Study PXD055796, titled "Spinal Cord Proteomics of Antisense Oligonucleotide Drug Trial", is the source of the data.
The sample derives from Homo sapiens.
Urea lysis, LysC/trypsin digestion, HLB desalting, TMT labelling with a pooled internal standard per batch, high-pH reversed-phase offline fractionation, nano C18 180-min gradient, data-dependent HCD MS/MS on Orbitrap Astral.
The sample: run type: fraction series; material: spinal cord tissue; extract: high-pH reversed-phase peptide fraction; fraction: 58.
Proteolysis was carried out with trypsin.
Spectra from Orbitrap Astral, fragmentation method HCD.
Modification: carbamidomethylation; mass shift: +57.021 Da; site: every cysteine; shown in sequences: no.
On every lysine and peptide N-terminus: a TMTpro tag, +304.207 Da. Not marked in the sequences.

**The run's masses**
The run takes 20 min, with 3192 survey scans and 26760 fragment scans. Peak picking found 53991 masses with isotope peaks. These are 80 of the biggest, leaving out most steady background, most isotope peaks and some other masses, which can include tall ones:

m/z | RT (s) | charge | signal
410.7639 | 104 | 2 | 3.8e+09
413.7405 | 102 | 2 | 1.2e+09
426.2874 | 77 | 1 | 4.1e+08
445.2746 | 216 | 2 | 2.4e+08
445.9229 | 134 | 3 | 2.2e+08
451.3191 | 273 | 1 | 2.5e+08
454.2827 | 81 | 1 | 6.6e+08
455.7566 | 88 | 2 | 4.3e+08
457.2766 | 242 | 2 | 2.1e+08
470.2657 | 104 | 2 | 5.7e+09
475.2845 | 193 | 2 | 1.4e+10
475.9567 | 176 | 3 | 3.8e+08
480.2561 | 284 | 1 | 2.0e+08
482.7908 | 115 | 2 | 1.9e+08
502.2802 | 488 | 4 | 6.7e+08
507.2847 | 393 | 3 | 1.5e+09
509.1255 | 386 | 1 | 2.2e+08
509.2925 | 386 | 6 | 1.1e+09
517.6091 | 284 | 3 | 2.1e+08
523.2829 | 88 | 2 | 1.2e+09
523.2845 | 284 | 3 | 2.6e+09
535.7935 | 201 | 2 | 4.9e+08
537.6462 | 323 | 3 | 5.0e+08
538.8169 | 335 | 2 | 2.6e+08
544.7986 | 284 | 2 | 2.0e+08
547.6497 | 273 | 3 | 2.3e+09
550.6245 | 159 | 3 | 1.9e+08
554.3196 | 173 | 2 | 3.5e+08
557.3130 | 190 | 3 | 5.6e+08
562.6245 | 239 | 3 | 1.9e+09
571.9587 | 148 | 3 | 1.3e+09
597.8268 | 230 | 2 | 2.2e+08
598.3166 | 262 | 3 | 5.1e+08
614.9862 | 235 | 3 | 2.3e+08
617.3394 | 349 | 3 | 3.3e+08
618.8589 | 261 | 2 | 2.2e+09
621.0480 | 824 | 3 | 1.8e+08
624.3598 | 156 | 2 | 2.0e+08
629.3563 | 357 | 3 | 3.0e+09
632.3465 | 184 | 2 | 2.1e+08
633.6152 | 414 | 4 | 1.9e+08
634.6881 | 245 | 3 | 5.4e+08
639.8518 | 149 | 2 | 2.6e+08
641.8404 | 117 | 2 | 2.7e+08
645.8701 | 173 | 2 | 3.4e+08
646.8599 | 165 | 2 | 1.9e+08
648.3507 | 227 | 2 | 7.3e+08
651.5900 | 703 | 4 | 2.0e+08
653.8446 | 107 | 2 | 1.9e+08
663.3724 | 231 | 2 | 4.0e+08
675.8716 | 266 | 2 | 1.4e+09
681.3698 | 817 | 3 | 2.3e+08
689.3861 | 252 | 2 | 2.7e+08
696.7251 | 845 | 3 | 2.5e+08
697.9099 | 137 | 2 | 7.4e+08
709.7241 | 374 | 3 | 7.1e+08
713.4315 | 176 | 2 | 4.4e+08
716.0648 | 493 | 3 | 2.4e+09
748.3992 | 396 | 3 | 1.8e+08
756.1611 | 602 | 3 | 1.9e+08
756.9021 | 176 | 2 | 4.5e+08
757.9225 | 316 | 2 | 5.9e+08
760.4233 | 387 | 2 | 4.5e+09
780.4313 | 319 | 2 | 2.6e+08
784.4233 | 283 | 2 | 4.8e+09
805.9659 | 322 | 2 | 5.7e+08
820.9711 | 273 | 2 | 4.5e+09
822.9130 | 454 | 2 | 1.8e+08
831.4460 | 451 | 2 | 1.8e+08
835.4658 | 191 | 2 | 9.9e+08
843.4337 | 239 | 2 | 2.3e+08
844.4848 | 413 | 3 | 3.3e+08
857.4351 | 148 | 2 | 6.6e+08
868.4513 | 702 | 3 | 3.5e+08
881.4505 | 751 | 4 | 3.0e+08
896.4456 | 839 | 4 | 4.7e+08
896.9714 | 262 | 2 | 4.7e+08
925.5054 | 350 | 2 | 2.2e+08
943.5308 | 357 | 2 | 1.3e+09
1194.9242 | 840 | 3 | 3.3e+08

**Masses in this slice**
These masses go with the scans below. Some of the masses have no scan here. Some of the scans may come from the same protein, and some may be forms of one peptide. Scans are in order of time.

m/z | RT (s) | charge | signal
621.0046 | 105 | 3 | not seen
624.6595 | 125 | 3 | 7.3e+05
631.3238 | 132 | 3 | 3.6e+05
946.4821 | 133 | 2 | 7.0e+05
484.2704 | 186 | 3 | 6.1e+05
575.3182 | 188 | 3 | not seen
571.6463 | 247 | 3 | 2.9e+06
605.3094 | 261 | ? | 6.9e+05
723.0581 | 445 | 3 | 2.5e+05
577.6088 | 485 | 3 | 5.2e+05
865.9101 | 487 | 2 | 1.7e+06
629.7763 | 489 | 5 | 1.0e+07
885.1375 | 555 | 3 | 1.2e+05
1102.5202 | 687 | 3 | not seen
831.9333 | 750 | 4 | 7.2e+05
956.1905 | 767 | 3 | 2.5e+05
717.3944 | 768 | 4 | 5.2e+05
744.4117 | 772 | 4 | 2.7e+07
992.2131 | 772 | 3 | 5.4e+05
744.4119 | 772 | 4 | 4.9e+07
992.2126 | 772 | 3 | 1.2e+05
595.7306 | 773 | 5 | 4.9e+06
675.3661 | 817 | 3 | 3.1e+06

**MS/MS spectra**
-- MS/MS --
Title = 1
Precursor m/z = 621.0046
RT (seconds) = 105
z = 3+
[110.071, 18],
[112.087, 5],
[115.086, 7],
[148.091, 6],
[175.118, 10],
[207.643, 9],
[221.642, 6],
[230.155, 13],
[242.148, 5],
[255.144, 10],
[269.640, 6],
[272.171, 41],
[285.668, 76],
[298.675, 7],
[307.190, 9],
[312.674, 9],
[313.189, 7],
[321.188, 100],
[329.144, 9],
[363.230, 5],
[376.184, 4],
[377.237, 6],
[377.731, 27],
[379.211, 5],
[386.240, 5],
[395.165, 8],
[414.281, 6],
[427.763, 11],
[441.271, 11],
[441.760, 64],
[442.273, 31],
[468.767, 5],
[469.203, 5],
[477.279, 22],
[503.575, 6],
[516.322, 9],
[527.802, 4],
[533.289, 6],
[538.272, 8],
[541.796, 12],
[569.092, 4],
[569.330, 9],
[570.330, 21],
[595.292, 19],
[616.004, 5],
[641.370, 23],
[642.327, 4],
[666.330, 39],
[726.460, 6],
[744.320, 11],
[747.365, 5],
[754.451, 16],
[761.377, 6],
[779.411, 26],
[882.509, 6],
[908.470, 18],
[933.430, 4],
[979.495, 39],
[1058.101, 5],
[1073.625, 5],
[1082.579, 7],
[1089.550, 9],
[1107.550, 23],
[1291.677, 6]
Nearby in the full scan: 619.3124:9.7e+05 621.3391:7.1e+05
Peaks accounted for: y1 +R at 175.118 | y2 +P at 272.171 | y4 +HE at 538.272 | y4(2+) at 269.640 | y5 +G at 595.292 | y6 +A at 666.330 | y7 +I at 779.411 | y8 +E at 908.470 | y9 +A at 979.495 | y10 +Q at 1107.550 | y12 +AL at 1291.677 | b1 +H at 442.273 | b1(2+) at 221.642 | b2 +Q at 570.330 | b2(2+) at 285.668 | b3 +A at 641.370 | b3(2+) at 321.188 | b4 +L at 754.451 | b4(2+) at 377.731 | b5 +Q at 882.509 | b5(2+) at 441.760 | b6(2+) +A at 477.279 | b7 +E at 1082.579 | b7(2+) at 541.796 | y2-17 at 255.144 | y10-18 at 1089.550 | b3-17(2+) at 312.674 | b6-17(2+) at 468.767 | b7-17(2+) at 533.289 | a1 at 414.281 | a4 at 726.460 | internal LQ at 242.148 | internal QAL at 313.189 | internal QAE at 329.144 | internal IAGH at 379.211 | internal AGHE at 395.165 | imm(H) at 110.071 | imm(R-17) at 112.087
Best candidate: HQALQAEIAGHEPR
Match probability: 99%
Alternative assignments: none

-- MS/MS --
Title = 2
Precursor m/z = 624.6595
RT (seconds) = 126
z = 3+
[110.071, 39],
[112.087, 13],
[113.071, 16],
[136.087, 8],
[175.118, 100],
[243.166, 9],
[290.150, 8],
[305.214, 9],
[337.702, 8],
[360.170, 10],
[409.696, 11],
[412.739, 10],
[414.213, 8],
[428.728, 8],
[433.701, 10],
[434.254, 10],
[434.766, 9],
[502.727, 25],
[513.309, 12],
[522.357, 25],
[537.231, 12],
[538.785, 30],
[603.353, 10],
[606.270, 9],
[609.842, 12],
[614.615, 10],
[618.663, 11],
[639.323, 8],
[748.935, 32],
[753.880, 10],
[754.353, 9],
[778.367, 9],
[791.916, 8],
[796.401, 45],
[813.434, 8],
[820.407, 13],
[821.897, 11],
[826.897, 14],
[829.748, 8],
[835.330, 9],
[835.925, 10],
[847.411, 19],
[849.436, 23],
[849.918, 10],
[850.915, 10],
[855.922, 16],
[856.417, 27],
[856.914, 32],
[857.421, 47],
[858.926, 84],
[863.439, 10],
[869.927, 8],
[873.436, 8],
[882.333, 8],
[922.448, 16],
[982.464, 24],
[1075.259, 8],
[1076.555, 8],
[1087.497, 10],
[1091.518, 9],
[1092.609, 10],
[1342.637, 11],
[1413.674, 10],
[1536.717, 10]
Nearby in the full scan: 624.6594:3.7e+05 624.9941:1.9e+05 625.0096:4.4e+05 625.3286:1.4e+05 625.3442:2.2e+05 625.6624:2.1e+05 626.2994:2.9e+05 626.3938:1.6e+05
Peaks accounted for: y1 +R at 175.118 | y2 +D at 290.150 | y7 at 796.401 | y9 +AD at 982.464 | b2 +HA at 513.309 | b7 at 1076.555 | b7(2+) at 538.785 | b12(2+) at 791.916 | b13(2+) +D at 849.436 | y12-17 at 1342.637 | y13-17 at 1413.674 | parent-18(3+) at 618.663 | imm(H) at 110.071 | imm(R-17) at 112.087 | tag ion at 305.214
Best candidate: HALLEADVAAHQDR with a sodium ion in place of a proton (+21.982 Da); the site is not settled
Match probability: 30%
Alternative assignments: something unlisted (prob. 70%)

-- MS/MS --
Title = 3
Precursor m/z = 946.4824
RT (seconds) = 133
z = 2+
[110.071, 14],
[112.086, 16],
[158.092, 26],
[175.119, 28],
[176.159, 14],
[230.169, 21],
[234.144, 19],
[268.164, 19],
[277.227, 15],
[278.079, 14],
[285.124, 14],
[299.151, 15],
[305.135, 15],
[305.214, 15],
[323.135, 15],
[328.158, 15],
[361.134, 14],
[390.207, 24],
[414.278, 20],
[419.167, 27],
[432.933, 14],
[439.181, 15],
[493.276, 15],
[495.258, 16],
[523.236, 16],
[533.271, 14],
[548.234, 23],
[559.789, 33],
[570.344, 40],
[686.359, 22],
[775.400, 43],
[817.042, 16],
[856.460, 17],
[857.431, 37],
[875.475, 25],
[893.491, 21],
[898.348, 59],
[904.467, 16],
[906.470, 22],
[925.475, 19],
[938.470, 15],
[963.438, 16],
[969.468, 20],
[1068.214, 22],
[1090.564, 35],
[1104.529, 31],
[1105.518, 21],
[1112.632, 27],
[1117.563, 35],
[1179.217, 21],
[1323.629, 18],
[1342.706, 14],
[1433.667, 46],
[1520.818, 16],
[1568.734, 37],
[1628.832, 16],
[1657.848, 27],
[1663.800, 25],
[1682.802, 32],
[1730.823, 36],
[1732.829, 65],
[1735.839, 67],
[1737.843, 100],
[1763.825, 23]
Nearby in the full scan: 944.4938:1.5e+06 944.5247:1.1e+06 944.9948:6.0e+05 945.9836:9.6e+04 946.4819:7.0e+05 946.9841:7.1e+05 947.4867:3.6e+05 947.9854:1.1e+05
Peaks accounted for: y1 +R at 175.119 | y3 +QS at 390.207 | y7 at 775.400 | y10 +EAE at 1104.529 | b7 at 1117.563 | y1-17 at 158.092 | y13-17 at 1433.667 | b10-17(2+) at 686.359 | a1 at 414.278 | imm(H) at 110.071 | imm(R-17) at 112.086 | tag ion at 305.214
Best candidate: HQAFEAELSANQSR
Match probability: 90%
Alternative assignments: none

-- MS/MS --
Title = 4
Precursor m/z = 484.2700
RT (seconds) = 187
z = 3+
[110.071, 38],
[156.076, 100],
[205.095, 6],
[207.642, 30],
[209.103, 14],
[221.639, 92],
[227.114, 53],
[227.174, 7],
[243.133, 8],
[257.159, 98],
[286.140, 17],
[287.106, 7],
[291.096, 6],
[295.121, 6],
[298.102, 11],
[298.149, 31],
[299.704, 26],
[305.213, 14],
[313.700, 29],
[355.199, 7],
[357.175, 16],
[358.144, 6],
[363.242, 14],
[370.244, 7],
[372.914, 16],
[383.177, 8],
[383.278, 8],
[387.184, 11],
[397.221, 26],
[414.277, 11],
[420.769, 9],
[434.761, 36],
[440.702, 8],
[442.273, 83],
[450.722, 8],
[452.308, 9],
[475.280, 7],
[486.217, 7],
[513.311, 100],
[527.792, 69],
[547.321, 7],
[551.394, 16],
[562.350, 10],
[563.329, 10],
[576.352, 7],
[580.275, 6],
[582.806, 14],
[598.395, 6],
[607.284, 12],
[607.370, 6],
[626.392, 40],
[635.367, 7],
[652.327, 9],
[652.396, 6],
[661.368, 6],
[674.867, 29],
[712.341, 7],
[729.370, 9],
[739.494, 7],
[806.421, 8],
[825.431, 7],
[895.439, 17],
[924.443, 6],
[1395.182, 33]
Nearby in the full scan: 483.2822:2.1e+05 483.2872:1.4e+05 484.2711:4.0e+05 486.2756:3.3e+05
Peaks accounted for: y1 +H at 156.076 | y2 +A at 227.114 | y3 +A at 298.149 | y4 +V at 397.221 | b1 +H at 442.273 | b1(2+) at 221.639 | b2 +A at 513.311 | b2(2+) at 257.159 | b3 +L at 626.392 | b3(2+) at 313.700 | b4(2+) +L at 370.244 | b5(2+) +E at 434.761 | b7(2+) +AD at 527.792 | y2-18 at 209.103 | a1 at 414.277 | a3 at 598.395 | internal LL at 227.174 | internal LE at 243.133 | internal ADV at 286.140 | internal ADVA at 357.175 | imm(H) at 110.071 | tag ion at 305.213
Best candidate: HALLEADVAAH
Match probability: 99%
Alternative assignments: none

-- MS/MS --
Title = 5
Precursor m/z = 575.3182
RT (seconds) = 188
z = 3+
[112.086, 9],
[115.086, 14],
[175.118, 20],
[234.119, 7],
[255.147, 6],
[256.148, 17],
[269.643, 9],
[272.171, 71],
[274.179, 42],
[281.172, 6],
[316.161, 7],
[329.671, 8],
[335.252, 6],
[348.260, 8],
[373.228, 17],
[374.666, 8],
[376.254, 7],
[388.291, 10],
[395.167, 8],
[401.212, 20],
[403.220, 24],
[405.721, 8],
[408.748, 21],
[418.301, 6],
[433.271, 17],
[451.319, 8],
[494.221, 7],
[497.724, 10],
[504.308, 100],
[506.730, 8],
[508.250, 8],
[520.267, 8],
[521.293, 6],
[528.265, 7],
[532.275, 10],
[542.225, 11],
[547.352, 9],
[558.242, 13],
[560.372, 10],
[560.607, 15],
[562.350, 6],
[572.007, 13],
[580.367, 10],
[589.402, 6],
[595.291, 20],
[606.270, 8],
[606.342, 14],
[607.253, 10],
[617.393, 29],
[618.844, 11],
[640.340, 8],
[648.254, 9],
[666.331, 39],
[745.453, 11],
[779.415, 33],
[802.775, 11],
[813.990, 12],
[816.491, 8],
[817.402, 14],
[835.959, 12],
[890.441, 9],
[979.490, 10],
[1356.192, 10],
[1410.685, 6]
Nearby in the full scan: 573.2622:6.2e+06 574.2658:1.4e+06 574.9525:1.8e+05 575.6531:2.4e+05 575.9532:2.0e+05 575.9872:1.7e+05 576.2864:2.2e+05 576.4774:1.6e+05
Against scan 1, this peptide measures about 137.06 Da lighter. Shared peaks include scan 1's y1, y2, y4(2+), y5, y6, y7 and y9. Shifted by that mass: that scan's b2 to 433.271 (b1 here), b3 to 504.308 (b2 here), b4 to 617.393 (b3 here), b5 to 745.453 (b4 here), y4 to 401.212 (y3 here).
Peaks accounted for: y1 +R at 175.118 | y2 +P at 272.171 | y3 +E at 401.212 | y4(2+) +H at 269.643 | y5 +G at 595.291 | y6 +A at 666.331 | y7 +I at 779.415 | y9 +AE at 979.490 | b1 +Q at 433.271 | b2 +A at 504.308 | b3 +L at 617.393 | b4 +Q at 745.453 | b5 +A at 816.491 | y2-17 at 255.147 | y4-18 at 520.267 | y8-18 at 890.441 | a3 at 589.402 | internal AGHE at 395.167 | imm(R-17) at 112.086
Best candidate: QALQAEIAGHEPR
Match probability: 99%
Alternative assignments: none

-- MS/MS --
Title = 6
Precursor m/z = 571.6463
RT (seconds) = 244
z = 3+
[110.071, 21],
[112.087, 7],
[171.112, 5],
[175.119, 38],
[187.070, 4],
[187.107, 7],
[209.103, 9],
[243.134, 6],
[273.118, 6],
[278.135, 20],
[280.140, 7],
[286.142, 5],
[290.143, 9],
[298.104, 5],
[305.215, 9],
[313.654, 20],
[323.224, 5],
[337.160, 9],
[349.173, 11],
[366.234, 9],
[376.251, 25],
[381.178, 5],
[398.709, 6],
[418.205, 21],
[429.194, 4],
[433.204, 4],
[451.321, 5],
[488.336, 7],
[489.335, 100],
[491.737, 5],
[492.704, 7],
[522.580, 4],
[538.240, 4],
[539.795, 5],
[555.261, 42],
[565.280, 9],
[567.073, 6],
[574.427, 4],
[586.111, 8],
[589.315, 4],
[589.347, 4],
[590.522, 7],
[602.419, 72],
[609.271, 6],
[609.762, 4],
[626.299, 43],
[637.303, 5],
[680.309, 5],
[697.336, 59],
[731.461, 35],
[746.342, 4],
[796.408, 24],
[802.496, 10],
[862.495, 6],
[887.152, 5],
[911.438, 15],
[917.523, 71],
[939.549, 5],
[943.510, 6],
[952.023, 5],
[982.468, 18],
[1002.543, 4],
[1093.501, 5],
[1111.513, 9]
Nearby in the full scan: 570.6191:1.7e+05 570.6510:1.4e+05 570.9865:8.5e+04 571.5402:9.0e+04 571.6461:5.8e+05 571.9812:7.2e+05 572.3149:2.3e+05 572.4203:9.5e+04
Peaks accounted for: y1 +R at 175.119 | y2 +D at 290.143 | y3 +Q at 418.205 | y4 +H at 555.261 | y4(2+) at 278.135 | y5 +A at 626.299 | y5(2+) at 313.654 | y6 +A at 697.336 | y6(2+) at 349.173 | y7 +V at 796.408 | y7(2+) at 398.709 | y8 +D at 911.438 | y9 +A at 982.468 | y9(2+) at 491.737 | y10 +E at 1111.513 | b1 +A at 376.251 | b2 +L at 489.335 | b3 +L at 602.419 | b4 +E at 731.461 | b5 +A at 802.496 | b6 +D at 917.523 | y2-17 at 273.118 | y4-17 at 538.240 | y5-17 at 609.271 | y6-17 at 680.309 | y10-18 at 1093.501 | a3 at 574.427 | internal VA at 171.112 | internal AD at 187.070 | internal AH at 209.103 | internal LE at 243.134 | internal AAH at 280.140 | internal ADV at 286.142 | internal AHQ at 337.160 | imm(H) at 110.071 | imm(R-17) at 112.087 | tag ion at 305.215
Best candidate: ALLEADVAAHQDR
Match probability: 99%
Alternative assignments: none

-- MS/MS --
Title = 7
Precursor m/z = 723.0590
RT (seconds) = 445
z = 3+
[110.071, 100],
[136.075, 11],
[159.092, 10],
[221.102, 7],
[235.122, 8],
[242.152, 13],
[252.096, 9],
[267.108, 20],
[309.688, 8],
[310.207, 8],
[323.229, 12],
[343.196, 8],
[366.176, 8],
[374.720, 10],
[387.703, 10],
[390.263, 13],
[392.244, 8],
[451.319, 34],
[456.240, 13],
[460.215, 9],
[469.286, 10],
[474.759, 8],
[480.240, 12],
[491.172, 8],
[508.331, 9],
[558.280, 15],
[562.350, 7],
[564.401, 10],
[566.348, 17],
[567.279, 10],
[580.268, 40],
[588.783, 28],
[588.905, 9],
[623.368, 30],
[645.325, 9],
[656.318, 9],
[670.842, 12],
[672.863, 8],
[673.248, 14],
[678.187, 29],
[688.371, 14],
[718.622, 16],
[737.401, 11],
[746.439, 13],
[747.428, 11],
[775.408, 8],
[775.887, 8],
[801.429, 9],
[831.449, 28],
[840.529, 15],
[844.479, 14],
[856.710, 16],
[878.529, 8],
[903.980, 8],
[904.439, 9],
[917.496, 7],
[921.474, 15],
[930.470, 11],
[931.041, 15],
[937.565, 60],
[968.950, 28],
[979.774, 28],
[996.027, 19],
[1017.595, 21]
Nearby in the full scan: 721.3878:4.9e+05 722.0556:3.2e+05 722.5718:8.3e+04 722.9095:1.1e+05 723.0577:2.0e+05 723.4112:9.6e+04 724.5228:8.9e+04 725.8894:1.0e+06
Peaks accounted for: y1 +K at 451.319 | y2 +D at 566.348 | y3 +G at 623.368 | y6 +AAL at 878.529 | b4 at 775.408 | b5 +E at 904.439 | b7(2+) +R(+0.98)D at 588.783 | b8(2+) +L at 645.325 | b12(2+) at 801.429 | y10-17(2+) at 688.371 | b7-17(2+) at 580.268 | internal ALG at 242.152 | imm(H) at 110.071
Best candidate: HEGFER(+0.98)DLAALGDK
Match probability: 85%
Alternative assignments: something unlisted (prob. 15%)

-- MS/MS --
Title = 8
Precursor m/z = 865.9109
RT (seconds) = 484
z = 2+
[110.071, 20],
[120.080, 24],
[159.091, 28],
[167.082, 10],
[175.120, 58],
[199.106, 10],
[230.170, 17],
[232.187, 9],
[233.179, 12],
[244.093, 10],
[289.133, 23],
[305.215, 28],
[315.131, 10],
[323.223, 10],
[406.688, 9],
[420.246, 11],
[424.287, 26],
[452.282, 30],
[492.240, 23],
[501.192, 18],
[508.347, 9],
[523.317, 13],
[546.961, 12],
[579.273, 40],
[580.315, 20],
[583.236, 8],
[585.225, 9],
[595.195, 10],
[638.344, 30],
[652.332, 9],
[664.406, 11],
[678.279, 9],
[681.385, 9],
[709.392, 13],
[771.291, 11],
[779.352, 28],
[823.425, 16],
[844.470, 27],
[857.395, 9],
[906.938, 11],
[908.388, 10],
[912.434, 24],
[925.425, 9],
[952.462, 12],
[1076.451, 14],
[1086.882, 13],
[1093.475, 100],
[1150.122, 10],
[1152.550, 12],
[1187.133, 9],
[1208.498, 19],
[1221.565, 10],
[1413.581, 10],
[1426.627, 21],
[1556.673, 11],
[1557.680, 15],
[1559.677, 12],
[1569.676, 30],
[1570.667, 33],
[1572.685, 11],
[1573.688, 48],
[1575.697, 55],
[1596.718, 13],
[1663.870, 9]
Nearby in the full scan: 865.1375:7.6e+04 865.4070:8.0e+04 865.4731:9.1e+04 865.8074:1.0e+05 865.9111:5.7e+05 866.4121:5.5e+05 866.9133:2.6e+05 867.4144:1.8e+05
Peaks accounted for: y1 +R at 175.120 | y3 +WM at 492.240 | y4 +S at 579.273 | y6 +AE at 779.352 | y7 +E at 908.388 | y9 +AN at 1093.475 | y10 +D at 1208.498 | b1 +F at 452.282 | b2 +A at 523.317 | b3 +D at 638.344 | b4 +A at 709.392 | b5 +N at 823.425 | b6 +E at 952.462 | b8 +AE at 1152.550 | b11 +SWM at 1556.673 | y2-17 at 289.133 | y9-17 at 1076.451 | b9-18 at 1221.565 | a1 at 424.287 | a4 at 681.385 | parent-17(2+) at 857.395 | internal NE at 244.093 | internal ANE at 315.131 | imm(F) at 120.080 | imm(W) at 159.091 | tag ion at 305.215 | b11 iso1 at 1557.680
Best candidate: FADANEAESWMR
Match probability: 99%
Alternative assignments: none

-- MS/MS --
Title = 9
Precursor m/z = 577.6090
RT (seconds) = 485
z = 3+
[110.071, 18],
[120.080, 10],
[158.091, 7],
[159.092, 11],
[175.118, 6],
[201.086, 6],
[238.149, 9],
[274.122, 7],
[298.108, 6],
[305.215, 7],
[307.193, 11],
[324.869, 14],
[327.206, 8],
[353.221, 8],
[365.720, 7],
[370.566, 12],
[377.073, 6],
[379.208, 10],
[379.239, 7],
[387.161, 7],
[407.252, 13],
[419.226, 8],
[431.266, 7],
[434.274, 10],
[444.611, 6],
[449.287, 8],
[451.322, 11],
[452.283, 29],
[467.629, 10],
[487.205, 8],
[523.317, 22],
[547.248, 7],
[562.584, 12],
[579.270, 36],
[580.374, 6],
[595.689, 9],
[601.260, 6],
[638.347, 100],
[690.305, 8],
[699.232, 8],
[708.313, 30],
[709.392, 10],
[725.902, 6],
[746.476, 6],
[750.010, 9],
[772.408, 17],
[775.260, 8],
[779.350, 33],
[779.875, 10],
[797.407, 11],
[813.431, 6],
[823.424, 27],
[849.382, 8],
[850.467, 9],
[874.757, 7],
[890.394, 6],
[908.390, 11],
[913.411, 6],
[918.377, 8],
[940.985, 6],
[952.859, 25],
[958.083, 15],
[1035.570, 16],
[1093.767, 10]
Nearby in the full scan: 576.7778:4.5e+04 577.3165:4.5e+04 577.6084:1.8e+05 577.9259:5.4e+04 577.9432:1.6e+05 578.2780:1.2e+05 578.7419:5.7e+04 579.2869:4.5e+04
The same neutral mass as scan 8, in a different charge state and at about the same time. The peaks in common include scan 8's b2, b3, b4, b5, y1, y4, y6 and y7.
Peaks accounted for: y1 +R at 175.118 | y4 +SWM at 579.270 | y5 +E at 708.313 | y6 +A at 779.350 | y7 +E at 908.390 | y9(2+) +AN at 547.248 | b1 +F at 452.283 | b2 +A at 523.317 | b3 +D at 638.347 | b4 +A at 709.392 | b5 +N at 823.424 | y1-17 at 158.091 | y5-18 at 690.305 | y7-18 at 890.394 | internal EA at 201.086 | imm(F) at 120.080 | imm(W) at 159.092 | tag ion at 305.215
Best candidate: FADANEAESWMR
Match probability: 99%
Alternative assignments: none

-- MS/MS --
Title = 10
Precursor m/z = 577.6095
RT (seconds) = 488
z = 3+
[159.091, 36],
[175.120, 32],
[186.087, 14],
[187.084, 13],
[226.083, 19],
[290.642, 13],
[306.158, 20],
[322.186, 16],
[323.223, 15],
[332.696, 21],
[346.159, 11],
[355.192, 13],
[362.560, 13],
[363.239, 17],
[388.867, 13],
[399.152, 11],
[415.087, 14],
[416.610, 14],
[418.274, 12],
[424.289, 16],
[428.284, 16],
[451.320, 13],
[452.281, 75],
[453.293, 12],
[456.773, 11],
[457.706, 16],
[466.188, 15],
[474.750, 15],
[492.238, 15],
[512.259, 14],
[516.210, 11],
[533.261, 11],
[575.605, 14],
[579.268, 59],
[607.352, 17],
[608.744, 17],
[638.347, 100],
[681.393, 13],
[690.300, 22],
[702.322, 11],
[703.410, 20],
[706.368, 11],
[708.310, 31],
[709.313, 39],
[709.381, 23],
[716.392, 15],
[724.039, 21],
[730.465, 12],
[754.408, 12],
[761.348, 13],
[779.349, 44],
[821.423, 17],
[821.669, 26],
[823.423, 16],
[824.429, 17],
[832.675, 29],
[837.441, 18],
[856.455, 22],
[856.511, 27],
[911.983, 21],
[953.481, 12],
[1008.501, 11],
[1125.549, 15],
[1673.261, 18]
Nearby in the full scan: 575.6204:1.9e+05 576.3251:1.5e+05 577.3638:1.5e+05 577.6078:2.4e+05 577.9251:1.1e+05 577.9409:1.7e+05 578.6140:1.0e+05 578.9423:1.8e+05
The same neutral mass as scan 8, in a different charge state and at about the same time. Shared peaks include scan 8's b1, b3, b4, b5, y1, y3, y4 and y6.
Peaks accounted for: y1 +R at 175.120 | y2 +M at 306.158 | y3 +W at 492.238 | y4 +S at 579.268 | y5 +E at 708.310 | y6 +A at 779.349 | b1 +F at 452.281 | b3 +AD at 638.347 | b4 +A at 709.381 | b5 +N at 823.423 | y5-18 at 690.300 | a1 at 424.289 | imm(W) at 159.091 | b5 iso1 at 824.429
Best candidate: FADANEAESWMR
Match probability: 99%
Alternative assignments: none

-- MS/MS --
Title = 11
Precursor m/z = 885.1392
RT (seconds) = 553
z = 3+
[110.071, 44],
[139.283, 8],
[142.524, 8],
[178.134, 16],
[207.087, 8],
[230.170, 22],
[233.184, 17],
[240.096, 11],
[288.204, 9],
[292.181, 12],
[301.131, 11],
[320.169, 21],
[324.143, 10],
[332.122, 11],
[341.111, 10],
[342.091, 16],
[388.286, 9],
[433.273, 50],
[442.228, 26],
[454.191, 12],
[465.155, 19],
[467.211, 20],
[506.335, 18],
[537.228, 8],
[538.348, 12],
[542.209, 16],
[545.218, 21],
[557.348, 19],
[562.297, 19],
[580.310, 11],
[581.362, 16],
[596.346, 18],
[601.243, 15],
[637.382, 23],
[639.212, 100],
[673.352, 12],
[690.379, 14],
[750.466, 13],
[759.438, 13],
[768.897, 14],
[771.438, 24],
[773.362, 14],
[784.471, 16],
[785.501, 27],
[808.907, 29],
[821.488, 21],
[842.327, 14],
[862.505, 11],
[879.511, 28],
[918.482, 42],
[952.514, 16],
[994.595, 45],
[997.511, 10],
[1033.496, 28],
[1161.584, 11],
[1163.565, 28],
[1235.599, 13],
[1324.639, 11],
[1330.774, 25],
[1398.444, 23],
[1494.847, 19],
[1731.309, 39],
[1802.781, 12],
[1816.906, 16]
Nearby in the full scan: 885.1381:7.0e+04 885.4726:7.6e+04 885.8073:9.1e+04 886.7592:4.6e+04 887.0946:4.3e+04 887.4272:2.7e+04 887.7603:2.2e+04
Peaks accounted for: y3 +GEK at 637.382 | y4 +L at 750.466 | y5 +E at 879.511 | b1 +Q at 433.273 | b3 +EQ at 690.379 | b5 +ID at 918.482 | b6 +N(+0.98) at 1033.496 | b7 +Q at 1161.584 | b8 +Y at 1324.639 | b3-17 at 673.352 | imm(H) at 110.071
Best candidate: QEQIDN(+0.98)QYHSLLELGEK
Match probability: 95%
Alternative assignments: none

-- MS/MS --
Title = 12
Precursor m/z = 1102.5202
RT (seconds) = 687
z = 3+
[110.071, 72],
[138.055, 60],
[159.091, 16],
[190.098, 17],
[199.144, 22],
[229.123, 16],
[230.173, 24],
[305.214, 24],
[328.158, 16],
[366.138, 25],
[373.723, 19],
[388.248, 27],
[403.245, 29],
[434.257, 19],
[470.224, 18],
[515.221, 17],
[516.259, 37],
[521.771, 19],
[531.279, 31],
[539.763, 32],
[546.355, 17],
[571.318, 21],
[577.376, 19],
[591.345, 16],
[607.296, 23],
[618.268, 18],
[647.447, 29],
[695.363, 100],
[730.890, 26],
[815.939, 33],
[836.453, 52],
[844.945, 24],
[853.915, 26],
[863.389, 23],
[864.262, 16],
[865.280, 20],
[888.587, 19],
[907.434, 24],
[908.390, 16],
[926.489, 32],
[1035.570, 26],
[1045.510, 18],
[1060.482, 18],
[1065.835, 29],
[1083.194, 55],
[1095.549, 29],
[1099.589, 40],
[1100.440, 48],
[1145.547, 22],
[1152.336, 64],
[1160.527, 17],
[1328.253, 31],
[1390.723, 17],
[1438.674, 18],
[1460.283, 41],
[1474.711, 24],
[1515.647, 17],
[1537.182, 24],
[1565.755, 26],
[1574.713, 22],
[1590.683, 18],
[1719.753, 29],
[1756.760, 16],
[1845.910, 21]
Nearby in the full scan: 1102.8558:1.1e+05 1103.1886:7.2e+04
Peaks accounted for: y7 at 908.390 | b6(2+) at 531.279 | b9(2+) +SLQ at 695.363 | b10(2+) +A at 730.890 | imm(W) at 159.091 | tag ion at 305.214
Best candidate: RQDLEDSLQAQQYFADANEAESWMR
Match probability: 60%
Alternative assignments: something unlisted (prob. 40%)

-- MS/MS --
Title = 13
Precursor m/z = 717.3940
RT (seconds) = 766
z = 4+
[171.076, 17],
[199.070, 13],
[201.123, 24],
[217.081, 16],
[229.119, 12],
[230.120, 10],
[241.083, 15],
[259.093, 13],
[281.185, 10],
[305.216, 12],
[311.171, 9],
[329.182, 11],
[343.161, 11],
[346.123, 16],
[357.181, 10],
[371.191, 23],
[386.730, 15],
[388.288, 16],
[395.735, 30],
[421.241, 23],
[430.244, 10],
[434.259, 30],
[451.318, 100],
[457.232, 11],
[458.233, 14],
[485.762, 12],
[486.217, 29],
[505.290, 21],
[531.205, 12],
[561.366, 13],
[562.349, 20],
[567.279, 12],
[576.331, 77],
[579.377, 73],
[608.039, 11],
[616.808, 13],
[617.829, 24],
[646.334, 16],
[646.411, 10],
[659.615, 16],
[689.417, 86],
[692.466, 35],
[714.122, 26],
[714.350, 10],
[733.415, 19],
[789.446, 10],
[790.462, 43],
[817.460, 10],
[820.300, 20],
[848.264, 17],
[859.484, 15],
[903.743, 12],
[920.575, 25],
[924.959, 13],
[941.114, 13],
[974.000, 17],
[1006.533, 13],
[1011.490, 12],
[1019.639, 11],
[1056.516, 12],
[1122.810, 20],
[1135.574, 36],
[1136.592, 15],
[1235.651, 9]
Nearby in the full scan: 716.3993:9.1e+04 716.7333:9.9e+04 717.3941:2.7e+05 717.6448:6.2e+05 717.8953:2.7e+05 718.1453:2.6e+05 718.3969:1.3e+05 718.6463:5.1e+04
Peaks accounted for: y1 +K at 451.318 | y2 +Q at 579.377 | y3 +L at 692.466 | y5 +EV at 920.575 | y6 +V at 1019.639 | b1 +E at 434.259 | b2 +A at 505.290 | b3 +A at 576.331 | b4 +L at 689.417 | b5 +T at 790.462 | b7 +SE at 1006.533 | b8 +E at 1135.574 | y2-18 at 561.366 | y2-17 at 562.349 | b6-18 at 859.484 | internal SE-18 at 199.070 | internal EV-28 at 201.123 | internal SE at 217.081 | internal EV at 229.119 | internal EE-18 at 241.083 | internal EE at 259.093 | internal VGAD at 343.161 | internal SEE at 346.123 | internal LEQ at 371.191 | internal DLEQ at 486.217 | tag ion at 305.216
Best candidate: EAALTSEEVGADLEQVEVLQK
Match probability: 99%
Alternative assignments: none

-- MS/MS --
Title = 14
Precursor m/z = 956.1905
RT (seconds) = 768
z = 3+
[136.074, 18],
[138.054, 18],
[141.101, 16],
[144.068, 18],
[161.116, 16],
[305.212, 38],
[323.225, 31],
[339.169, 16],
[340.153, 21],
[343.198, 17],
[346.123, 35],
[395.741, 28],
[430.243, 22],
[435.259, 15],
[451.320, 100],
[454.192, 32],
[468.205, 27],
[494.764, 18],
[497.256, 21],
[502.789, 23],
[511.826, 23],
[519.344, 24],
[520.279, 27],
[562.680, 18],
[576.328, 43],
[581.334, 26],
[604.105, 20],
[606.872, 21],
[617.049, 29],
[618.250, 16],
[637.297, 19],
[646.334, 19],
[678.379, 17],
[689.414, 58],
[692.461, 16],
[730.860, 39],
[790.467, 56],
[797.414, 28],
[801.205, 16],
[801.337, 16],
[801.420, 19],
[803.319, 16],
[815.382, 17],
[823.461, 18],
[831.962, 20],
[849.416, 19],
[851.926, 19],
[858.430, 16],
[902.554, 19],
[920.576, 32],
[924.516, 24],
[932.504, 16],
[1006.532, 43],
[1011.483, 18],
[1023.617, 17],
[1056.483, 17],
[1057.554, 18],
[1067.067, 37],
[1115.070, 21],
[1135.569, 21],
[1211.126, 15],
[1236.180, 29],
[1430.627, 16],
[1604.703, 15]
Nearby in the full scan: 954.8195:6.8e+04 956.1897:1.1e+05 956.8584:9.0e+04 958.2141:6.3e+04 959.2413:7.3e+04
The same neutral mass as scan 13, at another charge and at about the same time. Shared peaks include scan 13's b3, b4, b5, b7, b8, y1, y3 and y5.
Peaks accounted for: y1 +K at 451.320 | y3 +LQ at 692.461 | y5 +EV at 920.576 | b3 +EAA at 576.328 | b4 +L at 689.414 | b5 +T at 790.467 | b7 +SE at 1006.532 | b8 +E at 1135.569 | y5-18 at 902.554 | internal SEE at 346.123 | tag ion at 305.212
Best candidate: EAALTSEEVGADLEQVEVLQK
Match probability: 90%
Alternative assignments: none

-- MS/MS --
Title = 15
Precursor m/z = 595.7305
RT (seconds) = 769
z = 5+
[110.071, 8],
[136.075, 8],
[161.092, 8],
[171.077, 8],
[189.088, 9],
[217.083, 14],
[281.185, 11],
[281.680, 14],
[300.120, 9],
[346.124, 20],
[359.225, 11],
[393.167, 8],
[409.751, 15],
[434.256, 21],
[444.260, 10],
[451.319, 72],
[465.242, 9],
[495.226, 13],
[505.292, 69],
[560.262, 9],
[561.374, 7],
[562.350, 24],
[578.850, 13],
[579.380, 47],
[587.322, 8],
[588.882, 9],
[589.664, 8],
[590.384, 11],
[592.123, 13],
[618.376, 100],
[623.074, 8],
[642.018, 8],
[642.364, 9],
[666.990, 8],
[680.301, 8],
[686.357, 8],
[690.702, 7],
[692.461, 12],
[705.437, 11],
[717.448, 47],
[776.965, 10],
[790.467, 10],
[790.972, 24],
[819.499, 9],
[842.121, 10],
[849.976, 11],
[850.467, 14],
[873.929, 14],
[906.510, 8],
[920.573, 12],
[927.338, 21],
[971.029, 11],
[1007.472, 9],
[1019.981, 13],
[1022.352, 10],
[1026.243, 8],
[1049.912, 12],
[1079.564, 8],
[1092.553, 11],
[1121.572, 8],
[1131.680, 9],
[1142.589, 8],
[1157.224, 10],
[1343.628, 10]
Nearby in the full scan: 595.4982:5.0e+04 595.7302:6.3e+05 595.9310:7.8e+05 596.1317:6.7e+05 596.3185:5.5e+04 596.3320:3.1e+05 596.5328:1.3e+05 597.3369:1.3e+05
Peaks accounted for: y1 +K at 451.319 | y2 +Q at 579.380 | y3 +L at 692.461 | y5 +EV at 920.573 | y7(2+) +HV at 578.850 | y12(2+) at 849.976 | y13(2+) +L at 906.510 | y14(2+) +E at 971.029 | y15(3+) +E at 690.702 | b1 +E at 434.256 | b2 +A at 505.292 | b3 +I at 618.376 | b4 +V at 717.448 | b17(2+) at 1092.553 | y2-17 at 562.350 | y2-17(2+) at 281.680 | a3 at 590.384 | parent-18(5+) at 592.123 | internal TS-28 at 161.092 | internal TS-18 at 171.077 | internal TS at 189.088 | internal SE at 217.083 | internal SEE at 346.124 | internal HVEV at 465.242 | imm(H) at 110.071
Best candidate: EAIVTSEELGQDLEHVEVLQK
Match probability: 99%
Alternative assignments: none

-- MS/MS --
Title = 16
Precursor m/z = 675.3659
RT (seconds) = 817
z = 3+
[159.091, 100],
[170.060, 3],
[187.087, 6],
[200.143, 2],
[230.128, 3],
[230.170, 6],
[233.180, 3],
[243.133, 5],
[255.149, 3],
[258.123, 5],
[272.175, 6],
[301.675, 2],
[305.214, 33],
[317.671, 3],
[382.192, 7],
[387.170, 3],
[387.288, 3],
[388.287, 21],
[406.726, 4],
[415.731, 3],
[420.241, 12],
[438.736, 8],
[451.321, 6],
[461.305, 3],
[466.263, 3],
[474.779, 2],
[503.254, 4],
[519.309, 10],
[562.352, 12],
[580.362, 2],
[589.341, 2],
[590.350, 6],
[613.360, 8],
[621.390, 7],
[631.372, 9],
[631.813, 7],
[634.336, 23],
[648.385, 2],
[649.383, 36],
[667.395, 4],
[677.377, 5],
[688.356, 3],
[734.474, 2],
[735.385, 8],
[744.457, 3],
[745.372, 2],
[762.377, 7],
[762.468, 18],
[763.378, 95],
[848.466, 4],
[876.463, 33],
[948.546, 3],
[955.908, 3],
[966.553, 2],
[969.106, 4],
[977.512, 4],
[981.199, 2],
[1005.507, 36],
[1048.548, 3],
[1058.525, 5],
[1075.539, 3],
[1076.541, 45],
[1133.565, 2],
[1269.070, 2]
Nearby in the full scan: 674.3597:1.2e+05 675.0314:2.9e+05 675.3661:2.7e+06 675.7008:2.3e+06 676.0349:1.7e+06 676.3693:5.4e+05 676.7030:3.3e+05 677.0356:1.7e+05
Peaks accounted for: none made
Best candidate: no peptide assigned

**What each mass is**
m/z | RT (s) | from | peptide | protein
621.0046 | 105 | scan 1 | HQALQAEIAGHEPR | SPTAN1
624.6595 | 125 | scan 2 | HALLEADVAAHQDR, carrying a sodium ion in place of a proton (+21.982 Da) at an undetermined site (only a guess) | SPTAN1, if the peptide is right
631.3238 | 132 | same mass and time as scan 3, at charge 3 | HQAFEAELSANQSR | SPTAN1
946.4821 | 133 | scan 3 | HQAFEAELSANQSR | SPTAN1
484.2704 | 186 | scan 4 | HALLEADVAAH | SPTAN1
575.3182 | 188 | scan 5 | QALQAEIAGHEPR | SPTAN1
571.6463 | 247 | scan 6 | ALLEADVAAHQDR | SPTAN1
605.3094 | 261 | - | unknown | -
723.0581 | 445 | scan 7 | HEGFER(+0.98)DLAALGDK | SPTAN1
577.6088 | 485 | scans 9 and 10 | FADANEAESWMR | SPTAN1
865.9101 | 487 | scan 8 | FADANEAESWMR | SPTAN1
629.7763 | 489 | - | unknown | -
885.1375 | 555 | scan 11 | QEQIDN(+0.98)QYHSLLELGEK | a variant or close relative of SPTAN1
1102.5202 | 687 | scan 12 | RQDLEDSLQAQQYFADANEAESWMR (uncertain) | SPTAN1, if the peptide is right
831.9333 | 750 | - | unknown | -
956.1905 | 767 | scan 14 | EAALTSEEVGADLEQVEVLQK | SPTAN1
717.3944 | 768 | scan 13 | EAALTSEEVGADLEQVEVLQK | SPTAN1
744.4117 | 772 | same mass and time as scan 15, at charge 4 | EAIVTSEELGQDLEHVEVLQK | SPTAN1
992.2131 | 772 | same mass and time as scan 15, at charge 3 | EAIVTSEELGQDLEHVEVLQK | SPTAN1
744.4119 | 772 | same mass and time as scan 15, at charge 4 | EAIVTSEELGQDLEHVEVLQK | SPTAN1
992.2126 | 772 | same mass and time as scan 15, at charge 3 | EAIVTSEELGQDLEHVEVLQK | SPTAN1
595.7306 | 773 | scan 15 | EAIVTSEELGQDLEHVEVLQK | SPTAN1
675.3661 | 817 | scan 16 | unknown | -

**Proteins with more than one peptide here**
- Scans 1, 3, 4, 5, 6, 7, 8, 9, 10, 11, 13, 14 and 15: 10 peptides of Spectrin alpha chain, non-erythrocytic 1 (SPTAN1, Q13813) or of its close relatives. Scans 2 and 12 may belong here too.